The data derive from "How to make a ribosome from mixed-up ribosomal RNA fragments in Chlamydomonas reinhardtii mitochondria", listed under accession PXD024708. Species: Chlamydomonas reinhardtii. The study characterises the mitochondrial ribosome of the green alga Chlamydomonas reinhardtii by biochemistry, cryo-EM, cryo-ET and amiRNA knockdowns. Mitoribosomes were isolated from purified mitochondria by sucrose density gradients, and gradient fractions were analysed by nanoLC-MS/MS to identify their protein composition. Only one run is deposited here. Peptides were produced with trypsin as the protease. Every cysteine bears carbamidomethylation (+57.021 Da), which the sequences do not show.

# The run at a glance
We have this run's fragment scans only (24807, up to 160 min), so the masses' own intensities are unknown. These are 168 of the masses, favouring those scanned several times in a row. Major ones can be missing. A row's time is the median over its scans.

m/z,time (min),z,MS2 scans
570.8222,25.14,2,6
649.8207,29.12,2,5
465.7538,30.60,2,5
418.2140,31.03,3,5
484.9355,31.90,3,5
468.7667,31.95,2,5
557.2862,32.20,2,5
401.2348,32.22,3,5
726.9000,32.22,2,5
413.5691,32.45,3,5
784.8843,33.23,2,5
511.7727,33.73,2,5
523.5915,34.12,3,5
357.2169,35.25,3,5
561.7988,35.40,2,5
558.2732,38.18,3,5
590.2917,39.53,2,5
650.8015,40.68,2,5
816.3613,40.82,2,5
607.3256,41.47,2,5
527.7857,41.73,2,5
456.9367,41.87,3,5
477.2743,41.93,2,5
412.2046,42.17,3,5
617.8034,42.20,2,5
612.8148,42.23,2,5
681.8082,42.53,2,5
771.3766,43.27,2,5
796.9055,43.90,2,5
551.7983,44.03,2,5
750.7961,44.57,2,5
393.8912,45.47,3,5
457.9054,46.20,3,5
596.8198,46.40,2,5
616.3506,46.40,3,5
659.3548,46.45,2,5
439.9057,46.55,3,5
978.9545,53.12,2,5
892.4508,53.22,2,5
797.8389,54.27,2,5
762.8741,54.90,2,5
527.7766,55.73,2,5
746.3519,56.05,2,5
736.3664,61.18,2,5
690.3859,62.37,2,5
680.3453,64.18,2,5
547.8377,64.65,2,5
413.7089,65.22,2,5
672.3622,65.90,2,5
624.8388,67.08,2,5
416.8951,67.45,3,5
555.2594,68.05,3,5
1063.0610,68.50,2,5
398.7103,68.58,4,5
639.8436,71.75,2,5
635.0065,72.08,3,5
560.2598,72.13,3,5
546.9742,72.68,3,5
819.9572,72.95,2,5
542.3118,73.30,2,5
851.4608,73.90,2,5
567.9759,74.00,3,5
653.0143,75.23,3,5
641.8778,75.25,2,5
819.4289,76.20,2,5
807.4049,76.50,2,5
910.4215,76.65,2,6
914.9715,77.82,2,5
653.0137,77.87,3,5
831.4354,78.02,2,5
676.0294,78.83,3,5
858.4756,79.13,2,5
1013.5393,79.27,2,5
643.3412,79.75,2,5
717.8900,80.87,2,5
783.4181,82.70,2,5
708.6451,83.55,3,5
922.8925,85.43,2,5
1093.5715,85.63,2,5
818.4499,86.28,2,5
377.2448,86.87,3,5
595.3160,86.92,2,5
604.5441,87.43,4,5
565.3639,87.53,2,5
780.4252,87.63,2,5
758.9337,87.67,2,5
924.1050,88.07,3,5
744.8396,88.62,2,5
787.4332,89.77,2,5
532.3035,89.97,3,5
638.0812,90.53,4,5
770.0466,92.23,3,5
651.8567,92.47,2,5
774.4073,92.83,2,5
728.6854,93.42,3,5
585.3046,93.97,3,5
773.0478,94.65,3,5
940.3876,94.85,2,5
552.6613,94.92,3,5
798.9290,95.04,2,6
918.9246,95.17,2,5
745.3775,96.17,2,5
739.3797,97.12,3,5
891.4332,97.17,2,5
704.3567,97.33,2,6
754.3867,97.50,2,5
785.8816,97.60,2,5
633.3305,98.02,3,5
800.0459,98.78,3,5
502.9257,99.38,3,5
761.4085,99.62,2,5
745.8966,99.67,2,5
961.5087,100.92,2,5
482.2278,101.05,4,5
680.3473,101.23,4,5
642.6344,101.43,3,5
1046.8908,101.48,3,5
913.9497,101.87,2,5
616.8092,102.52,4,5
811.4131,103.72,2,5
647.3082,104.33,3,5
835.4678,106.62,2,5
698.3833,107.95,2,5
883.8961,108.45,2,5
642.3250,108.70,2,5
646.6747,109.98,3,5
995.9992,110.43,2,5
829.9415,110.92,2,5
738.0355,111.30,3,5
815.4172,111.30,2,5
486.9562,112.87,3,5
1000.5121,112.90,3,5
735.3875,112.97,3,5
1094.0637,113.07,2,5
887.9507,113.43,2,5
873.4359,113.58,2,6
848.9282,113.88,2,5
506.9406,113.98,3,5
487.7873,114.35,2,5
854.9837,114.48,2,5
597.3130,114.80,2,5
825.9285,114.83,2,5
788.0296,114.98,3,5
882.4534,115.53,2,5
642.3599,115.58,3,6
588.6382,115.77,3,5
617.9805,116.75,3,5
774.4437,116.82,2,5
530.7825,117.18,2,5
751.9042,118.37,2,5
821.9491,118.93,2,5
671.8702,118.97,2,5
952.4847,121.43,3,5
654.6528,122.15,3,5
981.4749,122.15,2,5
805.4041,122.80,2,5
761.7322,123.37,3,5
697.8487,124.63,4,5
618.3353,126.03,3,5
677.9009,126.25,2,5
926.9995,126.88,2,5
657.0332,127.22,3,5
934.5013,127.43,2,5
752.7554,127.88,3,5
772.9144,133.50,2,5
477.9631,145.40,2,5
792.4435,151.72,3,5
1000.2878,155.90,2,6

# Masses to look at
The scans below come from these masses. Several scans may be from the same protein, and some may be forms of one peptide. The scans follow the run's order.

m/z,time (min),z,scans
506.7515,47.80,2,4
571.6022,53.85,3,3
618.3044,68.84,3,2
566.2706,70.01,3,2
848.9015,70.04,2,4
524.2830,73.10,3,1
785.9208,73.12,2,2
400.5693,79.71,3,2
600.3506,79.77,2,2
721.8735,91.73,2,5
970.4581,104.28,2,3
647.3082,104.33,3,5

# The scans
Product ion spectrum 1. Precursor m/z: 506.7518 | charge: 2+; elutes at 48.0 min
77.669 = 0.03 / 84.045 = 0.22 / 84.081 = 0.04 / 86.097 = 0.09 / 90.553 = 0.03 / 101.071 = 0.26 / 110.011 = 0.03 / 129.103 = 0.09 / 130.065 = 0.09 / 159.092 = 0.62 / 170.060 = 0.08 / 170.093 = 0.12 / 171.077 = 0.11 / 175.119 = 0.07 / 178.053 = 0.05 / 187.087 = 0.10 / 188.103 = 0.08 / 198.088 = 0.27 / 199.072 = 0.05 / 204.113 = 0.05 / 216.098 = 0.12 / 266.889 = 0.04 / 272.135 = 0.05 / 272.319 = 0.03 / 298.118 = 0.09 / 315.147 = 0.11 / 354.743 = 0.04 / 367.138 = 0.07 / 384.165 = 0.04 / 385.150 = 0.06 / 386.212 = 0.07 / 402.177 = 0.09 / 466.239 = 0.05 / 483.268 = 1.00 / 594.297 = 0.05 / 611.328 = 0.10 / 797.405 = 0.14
Marked peaks:
- immonium Q-NH3, 84.05
- a1, 101.07
- immonium W, 159.09
- y1, 175.12
- a2, 188.10
- b2-H2O, 198.09
- b2-NH3, 199.07
- b2, 216.10
- y2-NH3, 272.14
- int WQ, 315.15
- b3-H2O, 384.17
- b3-NH3, 385.15
- y3, 386.21
- b3, 402.18
- y4-NH3, 466.24
- y4, 483.27
- y5-NH3, 594.30
- y5, 611.33
- y6, 797.41
Best candidate: QSWQPPNR - very strong, 99%
Source protein: Uncharacterized protein (CHLRE_07g345850v5, A0A2K3DKX8)

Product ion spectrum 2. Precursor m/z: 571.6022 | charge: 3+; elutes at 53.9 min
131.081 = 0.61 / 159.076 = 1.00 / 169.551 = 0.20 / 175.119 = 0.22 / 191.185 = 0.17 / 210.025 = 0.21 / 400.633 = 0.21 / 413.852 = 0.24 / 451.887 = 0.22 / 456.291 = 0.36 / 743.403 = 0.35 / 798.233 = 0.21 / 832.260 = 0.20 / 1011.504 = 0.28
Marked peaks:
- a2, 131.08
- b2, 159.08
- y1, 175.12
- y4, 456.29
- y7, 743.40
Best candidate: SAVPDM(ox)DHTTGEPALR - strong, 85%
Source protein: Uncharacterized protein (CHLRE_07g345850v5, A0A2K3DKX8)

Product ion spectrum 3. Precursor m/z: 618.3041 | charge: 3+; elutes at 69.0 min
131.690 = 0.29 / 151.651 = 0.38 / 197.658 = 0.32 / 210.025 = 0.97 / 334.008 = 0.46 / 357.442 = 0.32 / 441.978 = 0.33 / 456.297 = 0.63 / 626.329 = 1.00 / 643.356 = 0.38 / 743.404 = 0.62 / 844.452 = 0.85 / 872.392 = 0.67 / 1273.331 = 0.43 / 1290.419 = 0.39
Marked peaks:
- y4, 456.30
- b6, 626.33
- y7, 743.40
- y8, 844.45
- b8, 872.39
Best candidate: RSAVPDMDHTTGEPALR - strong, 90%
Source protein: Uncharacterized protein (CHLRE_07g345850v5, A0A2K3DKX8)

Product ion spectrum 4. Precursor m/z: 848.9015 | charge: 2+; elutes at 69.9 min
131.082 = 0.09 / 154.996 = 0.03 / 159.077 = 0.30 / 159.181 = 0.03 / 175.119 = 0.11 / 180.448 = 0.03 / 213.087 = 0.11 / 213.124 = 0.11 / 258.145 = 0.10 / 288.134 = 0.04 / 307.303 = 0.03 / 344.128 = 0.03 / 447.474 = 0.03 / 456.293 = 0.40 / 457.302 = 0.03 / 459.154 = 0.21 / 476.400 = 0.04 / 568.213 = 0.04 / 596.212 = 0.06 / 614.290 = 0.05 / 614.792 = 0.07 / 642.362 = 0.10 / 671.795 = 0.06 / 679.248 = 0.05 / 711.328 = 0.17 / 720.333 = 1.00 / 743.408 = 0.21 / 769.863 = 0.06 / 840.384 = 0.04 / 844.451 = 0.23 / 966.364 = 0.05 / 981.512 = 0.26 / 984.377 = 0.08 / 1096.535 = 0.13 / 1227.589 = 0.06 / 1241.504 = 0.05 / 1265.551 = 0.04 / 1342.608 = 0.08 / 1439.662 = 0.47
Relative to scan 2, the neutral mass is about 16.00 Da lighter. Recurring here: scan 2's b2, y1, y4 and y7.
Marked peaks:
- a2, 131.08
- b2, 159.08
- y1, 175.12
- int PD, 213.09
- b3, 258.15
- int PDM, 344.13
- y4, 456.29
- int PDMD, 459.15
- int PDMDH, 596.21
- y11++, 614.29
- y11++ isotope, 614.79
- y6, 642.36
- y13-H2O++, 711.33
- y13++, 720.33
- y7, 743.41
- y14++, 769.86
- p-NH3++, 840.38
- y8, 844.45
- y9, 981.51
- y10, 1096.54
- y11, 1227.59
- b12, 1241.50
- y12, 1342.61
- y13, 1439.66
Best candidate: SAVPDMDHTTGEPALR - very strong, 99%
Source protein: Uncharacterized protein (CHLRE_07g345850v5, A0A2K3DKX8)

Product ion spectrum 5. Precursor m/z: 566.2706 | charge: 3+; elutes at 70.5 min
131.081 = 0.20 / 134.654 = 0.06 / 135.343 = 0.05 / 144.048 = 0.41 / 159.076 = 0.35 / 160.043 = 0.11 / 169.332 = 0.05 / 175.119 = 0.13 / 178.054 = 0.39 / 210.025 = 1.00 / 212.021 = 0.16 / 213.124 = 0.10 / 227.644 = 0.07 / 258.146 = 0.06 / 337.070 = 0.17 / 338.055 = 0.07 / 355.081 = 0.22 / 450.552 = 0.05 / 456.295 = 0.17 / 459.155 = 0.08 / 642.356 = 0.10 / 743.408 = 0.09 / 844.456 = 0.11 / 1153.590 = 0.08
Same neutral mass as scan 4, at another charge. The peaks in common include scan 4's b2, b3, y1, y4, y6, y7 and y8.
Marked peaks:
- a2, 131.08
- b2, 159.08
- y1, 175.12
- b3, 258.15
- y4, 456.30
- int PDMD, 459.16
- y6, 642.36
- y7, 743.41
- y8, 844.46
Best candidate: SAVPDMDHTTGEPALR - strong, 90%
Source protein: Uncharacterized protein (CHLRE_07g345850v5, A0A2K3DKX8)

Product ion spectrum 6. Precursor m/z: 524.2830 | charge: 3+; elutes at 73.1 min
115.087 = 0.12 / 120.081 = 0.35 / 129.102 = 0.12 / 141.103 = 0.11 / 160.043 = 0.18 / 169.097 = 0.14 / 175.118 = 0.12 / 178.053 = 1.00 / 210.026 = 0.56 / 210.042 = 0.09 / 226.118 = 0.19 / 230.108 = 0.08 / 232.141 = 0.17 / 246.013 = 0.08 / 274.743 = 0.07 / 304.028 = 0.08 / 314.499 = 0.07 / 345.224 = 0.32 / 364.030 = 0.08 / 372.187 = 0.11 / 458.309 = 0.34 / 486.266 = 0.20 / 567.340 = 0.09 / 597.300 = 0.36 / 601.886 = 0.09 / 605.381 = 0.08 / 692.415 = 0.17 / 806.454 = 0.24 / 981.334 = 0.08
Marked peaks:
- immonium F, 120.08
- int PA-CO, 141.10
- int PA, 169.10
- y1, 175.12
- b4-H2O++, 226.12
- y2, 232.14
- y3, 345.22
- b3, 372.19
- y4, 458.31
- b5, 597.30
- y5, 605.38
- y6, 692.42
- y7, 806.45
Best candidate: KENPQPANSFLLGR - very strong, 99%
Source protein: Uncharacterized protein (CHLRE_07g345850v5, A0A2K3DKX8)

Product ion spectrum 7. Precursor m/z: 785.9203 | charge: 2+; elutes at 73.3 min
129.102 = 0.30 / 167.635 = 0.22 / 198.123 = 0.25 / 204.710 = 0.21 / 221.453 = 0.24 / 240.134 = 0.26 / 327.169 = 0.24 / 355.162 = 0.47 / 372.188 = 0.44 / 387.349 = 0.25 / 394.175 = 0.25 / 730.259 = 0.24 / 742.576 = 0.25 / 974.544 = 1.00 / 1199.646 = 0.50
Marked peaks:
- b2-H2O, 240.13
- b3-NH3, 355.16
- b3, 372.19
- y9, 974.54
- y11, 1199.65
Best candidate: KENPQPANSFLLGR - weak, 60%
Source protein: Uncharacterized protein (CHLRE_07g345850v5, A0A2K3DKX8), if the peptide is right

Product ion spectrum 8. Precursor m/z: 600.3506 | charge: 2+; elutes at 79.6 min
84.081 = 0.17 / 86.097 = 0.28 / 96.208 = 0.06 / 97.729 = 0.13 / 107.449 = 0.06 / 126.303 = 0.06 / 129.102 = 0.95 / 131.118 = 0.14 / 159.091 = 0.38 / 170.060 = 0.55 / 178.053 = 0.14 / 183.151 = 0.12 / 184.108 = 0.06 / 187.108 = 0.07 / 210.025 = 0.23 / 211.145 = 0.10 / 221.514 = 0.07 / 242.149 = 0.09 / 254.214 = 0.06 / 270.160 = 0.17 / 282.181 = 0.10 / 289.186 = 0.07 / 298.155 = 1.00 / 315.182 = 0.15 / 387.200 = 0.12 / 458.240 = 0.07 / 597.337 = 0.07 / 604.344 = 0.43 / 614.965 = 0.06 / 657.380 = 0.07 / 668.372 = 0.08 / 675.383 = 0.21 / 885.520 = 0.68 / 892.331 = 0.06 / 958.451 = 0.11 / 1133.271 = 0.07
Marked peaks:
- immonium K-NH3, 84.08
- immonium L/I, 86.10
- y1-H2O, 129.10
- immonium W, 159.09
- int PL-CO, 183.15
- int PL, 211.15
- int PLA, 282.18
- y3, 289.19
- b2-NH3, 298.16
- b2, 315.18
- int APAF, 387.20
- int PAFAA, 458.24
- int PLAPAF, 597.34
- y6, 604.34
- y7, 675.38
- y9, 885.52
Best candidate: WKPLAPAFAAK - strong, 90%
Source protein: Uncharacterized protein (CHLRE_07g345850v5, A0A2K3DKX8)

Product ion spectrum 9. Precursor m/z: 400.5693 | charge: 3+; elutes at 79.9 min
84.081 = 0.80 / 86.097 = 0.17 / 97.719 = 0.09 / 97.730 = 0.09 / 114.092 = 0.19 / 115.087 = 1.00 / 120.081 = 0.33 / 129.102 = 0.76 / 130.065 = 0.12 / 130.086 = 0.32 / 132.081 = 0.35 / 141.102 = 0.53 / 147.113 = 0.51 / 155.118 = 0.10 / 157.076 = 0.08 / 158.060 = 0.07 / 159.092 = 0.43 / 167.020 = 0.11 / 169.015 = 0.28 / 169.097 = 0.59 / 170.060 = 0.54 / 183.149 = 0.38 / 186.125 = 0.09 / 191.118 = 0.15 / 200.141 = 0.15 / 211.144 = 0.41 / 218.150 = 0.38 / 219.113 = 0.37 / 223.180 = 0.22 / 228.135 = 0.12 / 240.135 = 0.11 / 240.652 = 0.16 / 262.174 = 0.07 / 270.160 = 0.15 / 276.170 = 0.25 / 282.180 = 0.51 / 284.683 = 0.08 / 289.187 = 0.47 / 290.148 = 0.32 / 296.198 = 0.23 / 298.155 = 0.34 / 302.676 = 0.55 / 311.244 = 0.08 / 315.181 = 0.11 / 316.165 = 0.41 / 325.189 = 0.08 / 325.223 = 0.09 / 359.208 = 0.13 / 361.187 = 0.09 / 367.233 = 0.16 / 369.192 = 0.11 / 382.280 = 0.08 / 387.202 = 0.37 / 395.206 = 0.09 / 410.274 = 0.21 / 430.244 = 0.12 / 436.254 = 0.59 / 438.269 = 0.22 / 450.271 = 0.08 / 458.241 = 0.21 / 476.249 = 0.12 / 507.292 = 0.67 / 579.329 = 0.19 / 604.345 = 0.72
Same neutral mass as scan 8, at another charge and at about the same time. Recurring here: that scan's b2, y3 and y6.
Marked peaks:
- immonium K-NH3, 84.08
- immonium L/I, 86.10
- immonium F, 120.08
- y1-H2O, 129.10
- y1-NH3, 130.09
- y1, 147.11
- immonium W, 159.09
- y2-H2O, 200.14
- y2, 218.15
- int APA, 240.14
- int PLA, 282.18
- y3, 289.19
- int AFA, 290.15
- b2-NH3, 298.16
- y6++, 302.68
- b2, 315.18
- int PAF, 316.17
- int AFAA, 361.19
- int APAF, 387.20
- b3-NH3, 395.21
- int KPLA, 410.27
- y4, 436.25
- int PLAPA, 450.27
- int PAFAA, 458.24
- y5, 507.29
- b5-NH3, 579.33
- y6, 604.35
Best candidate: WKPLAPAFAAK - very strong, 99%
Source protein: Uncharacterized protein (CHLRE_07g345850v5, A0A2K3DKX8)

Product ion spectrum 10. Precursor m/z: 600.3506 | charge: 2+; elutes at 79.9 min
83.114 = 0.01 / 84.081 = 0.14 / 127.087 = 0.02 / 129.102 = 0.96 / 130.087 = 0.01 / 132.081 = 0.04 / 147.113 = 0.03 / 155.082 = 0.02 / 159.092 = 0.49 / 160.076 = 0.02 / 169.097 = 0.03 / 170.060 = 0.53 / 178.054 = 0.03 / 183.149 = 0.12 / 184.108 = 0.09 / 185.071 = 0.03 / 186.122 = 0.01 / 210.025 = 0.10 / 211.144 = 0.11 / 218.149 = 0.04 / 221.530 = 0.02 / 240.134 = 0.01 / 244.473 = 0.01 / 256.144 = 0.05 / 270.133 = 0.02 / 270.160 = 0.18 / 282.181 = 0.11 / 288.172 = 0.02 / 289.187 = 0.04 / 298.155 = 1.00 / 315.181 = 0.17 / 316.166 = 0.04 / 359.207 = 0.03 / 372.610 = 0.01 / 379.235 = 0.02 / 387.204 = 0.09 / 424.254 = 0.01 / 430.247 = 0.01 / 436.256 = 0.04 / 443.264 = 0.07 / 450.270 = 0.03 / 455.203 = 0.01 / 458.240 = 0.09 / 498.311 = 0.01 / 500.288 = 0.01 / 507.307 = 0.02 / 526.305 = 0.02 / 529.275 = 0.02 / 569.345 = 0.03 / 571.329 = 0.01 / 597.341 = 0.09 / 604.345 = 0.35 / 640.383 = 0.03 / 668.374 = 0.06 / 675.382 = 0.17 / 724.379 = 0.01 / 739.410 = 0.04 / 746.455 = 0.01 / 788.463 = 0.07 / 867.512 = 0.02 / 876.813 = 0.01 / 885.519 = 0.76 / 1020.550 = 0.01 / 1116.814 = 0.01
Same precursor as scan 8 and at about the same time. The peaks in common include that scan's b2, y3, y6, y7 and y9.
Marked peaks:
- immonium K-NH3, 84.08
- y1-H2O, 129.10
- y1-NH3, 130.09
- y1, 147.11
- immonium W, 159.09
- int AP, 169.10
- int PL-CO, 183.15
- int PL, 211.14
- y2, 218.15
- int APA, 240.13
- int PLA, 282.18
- y3, 289.19
- b2-NH3, 298.16
- b2, 315.18
- int PAF, 316.17
- int PLAP, 379.24
- int APAF, 387.20
- y4, 436.26
- y9++, 443.26
- int PLAPA, 450.27
- int PAFAA, 458.24
- y10++, 507.31
- int PLAPAF, 597.34
- y6, 604.35
- y7, 675.38
- y8, 788.46
- y9, 885.52
Best candidate: WKPLAPAFAAK - very strong, 99%
Source protein: Uncharacterized protein (CHLRE_07g345850v5, A0A2K3DKX8)

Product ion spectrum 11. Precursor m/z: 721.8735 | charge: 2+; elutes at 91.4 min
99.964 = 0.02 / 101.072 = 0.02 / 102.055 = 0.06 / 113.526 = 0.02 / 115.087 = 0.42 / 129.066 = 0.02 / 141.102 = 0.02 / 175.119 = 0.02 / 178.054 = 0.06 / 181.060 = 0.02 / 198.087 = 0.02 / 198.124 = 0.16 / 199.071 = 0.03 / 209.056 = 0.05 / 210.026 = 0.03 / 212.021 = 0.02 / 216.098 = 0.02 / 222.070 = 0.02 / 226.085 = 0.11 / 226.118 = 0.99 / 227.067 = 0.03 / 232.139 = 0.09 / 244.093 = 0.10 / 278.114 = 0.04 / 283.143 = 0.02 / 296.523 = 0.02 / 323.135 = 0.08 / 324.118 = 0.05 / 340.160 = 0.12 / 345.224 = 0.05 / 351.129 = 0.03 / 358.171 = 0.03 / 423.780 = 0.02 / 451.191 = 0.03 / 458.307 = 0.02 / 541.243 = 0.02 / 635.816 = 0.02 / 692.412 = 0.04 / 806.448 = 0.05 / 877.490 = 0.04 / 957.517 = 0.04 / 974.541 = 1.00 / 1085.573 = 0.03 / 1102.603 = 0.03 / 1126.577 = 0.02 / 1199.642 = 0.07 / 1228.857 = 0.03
Relative to scan 6, this peptide measures about 128.09 Da lighter. The peaks in common include that scan's y1, y2, y3, y4, y6 and y7. Shifted by that mass: that scan's b3 to 244.09 (b2 here).
Marked peaks:
- immonium Q, 101.07
- a1, 102.06
- y1, 175.12
- int PQ-CO, 198.12
- a2, 216.10
- b2-H2O, 226.09
- int PQ, 226.12
- b2-NH3, 227.07
- y2, 232.14
- b2, 244.09
- b3-H2O, 323.14
- b3-NH3, 324.12
- int NPQ, 340.16
- y3, 345.22
- b4-H2O, 451.19
- y4, 458.31
- y6, 692.41
- y7, 806.45
- y8, 877.49
- y9-NH3, 957.52
- y9, 974.54
- y10-NH3, 1085.57
- y10, 1102.60
- y11, 1199.64
Best candidate: ENPQPANSFLLGR - very strong, 99%
Source protein: Uncharacterized protein (CHLRE_07g345850v5, A0A2K3DKX8)

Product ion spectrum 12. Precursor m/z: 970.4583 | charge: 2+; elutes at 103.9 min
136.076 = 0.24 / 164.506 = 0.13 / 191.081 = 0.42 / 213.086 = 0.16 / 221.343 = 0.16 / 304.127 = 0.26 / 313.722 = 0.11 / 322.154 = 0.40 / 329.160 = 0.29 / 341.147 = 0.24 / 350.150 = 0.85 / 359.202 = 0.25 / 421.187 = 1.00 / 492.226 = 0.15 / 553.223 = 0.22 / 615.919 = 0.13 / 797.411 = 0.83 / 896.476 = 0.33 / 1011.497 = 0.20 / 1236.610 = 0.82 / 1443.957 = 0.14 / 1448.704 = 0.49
Marked peaks:
- immonium Y, 136.08
- int PD, 213.09
- a2, 322.15
- int WAA, 329.16
- int DPQ, 341.15
- b2, 350.15
- y3, 359.20
- b3, 421.19
- b4, 492.23
- int PDPQD, 553.22
- y7, 797.41
- y8, 896.48
- y9, 1011.50
- y11, 1236.61
- y13, 1448.70
Best candidate: YWAAPDPQDVPGFHSPR - very strong, 99%
Source protein: Uncharacterized protein (CHLRE_07g345850v5, A0A2K3DKX8)

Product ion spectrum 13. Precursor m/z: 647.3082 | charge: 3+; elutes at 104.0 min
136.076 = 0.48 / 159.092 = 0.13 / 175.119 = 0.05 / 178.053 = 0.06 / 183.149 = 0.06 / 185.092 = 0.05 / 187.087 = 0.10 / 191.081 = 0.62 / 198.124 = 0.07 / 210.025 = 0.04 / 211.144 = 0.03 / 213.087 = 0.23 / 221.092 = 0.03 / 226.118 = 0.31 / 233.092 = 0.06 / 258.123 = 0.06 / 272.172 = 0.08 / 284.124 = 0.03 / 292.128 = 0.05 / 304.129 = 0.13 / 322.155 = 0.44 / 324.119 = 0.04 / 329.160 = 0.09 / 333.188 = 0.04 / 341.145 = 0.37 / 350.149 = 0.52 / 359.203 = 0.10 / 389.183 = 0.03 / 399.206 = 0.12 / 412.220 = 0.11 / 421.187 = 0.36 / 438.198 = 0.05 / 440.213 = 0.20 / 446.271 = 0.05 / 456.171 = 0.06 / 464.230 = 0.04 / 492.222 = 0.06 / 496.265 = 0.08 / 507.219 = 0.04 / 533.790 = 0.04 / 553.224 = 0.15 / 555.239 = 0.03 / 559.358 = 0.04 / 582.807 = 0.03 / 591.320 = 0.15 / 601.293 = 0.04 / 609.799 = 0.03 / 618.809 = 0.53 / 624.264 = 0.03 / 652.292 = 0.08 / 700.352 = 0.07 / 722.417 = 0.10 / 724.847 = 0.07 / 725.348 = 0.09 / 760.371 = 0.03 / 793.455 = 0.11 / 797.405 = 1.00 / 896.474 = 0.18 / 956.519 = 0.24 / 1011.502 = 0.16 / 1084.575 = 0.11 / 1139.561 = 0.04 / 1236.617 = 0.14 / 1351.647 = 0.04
Same neutral mass as scan 12, in a different charge state and at about the same time. Shared peaks include scan 12's b2, b3, b4, y3, y7, y8, y9 and y11.
Marked peaks:
- immonium Y, 136.08
- immonium W, 159.09
- y1, 175.12
- int SP, 185.09
- int PQ-CO, 198.12
- int PD, 213.09
- int PQ, 226.12
- int WA, 258.12
- y2, 272.17
- int APD, 284.12
- a2, 322.16
- int WAA, 329.16
- int DPQ, 341.15
- b2, 350.15
- y3, 359.20
- y7++, 399.21
- b3, 421.19
- int PDPQ, 438.20
- int PQDV, 440.21
- int DPQD, 456.17
- a4, 464.23
- b4, 492.22
- y4, 496.27
- int PDPQD, 553.22
- y11-H2O++, 609.80
- y11++, 618.81
- int PDPQDV, 652.29
- y6, 700.35
- y13++, 724.85
- y13++ isotope, 725.35
- y14++, 760.37
- y7, 797.41
- y8, 896.47
- y9, 1011.50
- y10, 1139.56
- y11, 1236.62
- y12, 1351.65
Best candidate: YWAAPDPQDVPGFHSPR - very strong, 99%
Source protein: Uncharacterized protein (CHLRE_07g345850v5, A0A2K3DKX8)

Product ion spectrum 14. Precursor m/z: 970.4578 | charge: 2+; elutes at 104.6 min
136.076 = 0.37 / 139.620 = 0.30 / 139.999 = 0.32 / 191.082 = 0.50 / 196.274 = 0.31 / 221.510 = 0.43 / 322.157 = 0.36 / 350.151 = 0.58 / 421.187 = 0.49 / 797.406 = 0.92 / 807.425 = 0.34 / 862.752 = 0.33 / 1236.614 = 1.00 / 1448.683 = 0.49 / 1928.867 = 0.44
The same precursor as scan 12. The peaks in common include that scan's b2, b3, y7, y11 and y13.
Marked peaks:
- immonium Y, 136.08
- a2, 322.16
- b2, 350.15
- b3, 421.19
- y7, 797.41
- y11, 1236.61
- y13, 1448.68
Best candidate: YWAAPDPQDVPGFHSPR - strong, 90%
Source protein: Uncharacterized protein (CHLRE_07g345850v5, A0A2K3DKX8)

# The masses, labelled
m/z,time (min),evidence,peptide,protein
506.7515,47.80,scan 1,QSWQPPNR,Uncharacterized protein (A0A2K3DKX8)
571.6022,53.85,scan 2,SAVPDM(ox)DHTTGEPALR,Uncharacterized protein (A0A2K3DKX8)
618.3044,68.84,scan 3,RSAVPDMDHTTGEPALR,Uncharacterized protein (A0A2K3DKX8)
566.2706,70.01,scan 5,SAVPDMDHTTGEPALR,Uncharacterized protein (A0A2K3DKX8)
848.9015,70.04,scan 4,SAVPDMDHTTGEPALR,Uncharacterized protein (A0A2K3DKX8)
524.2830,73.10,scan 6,KENPQPANSFLLGR,Uncharacterized protein (A0A2K3DKX8)
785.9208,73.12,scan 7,KENPQPANSFLLGR (uncertain),"Uncharacterized protein (A0A2K3DKX8), if the peptide is right"
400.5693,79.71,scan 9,WKPLAPAFAAK,Uncharacterized protein (A0A2K3DKX8)
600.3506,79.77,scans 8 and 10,WKPLAPAFAAK,Uncharacterized protein (A0A2K3DKX8)
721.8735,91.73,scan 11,ENPQPANSFLLGR,Uncharacterized protein (A0A2K3DKX8)
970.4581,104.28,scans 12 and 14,YWAAPDPQDVPGFHSPR,Uncharacterized protein (A0A2K3DKX8)
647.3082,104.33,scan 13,YWAAPDPQDVPGFHSPR,Uncharacterized protein (A0A2K3DKX8)

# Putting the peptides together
- Scans 1, 2, 3, 4, 5, 6, 8, 9, 10, 11, 12, 13 and 14: 7 peptides of Uncharacterized protein (CHLRE_07g345850v5, A0A2K3DKX8). These scans cover residues 32-45, 79-89, 99-115 and 123-147 of its 151 residues. Scan 7 may belong here too.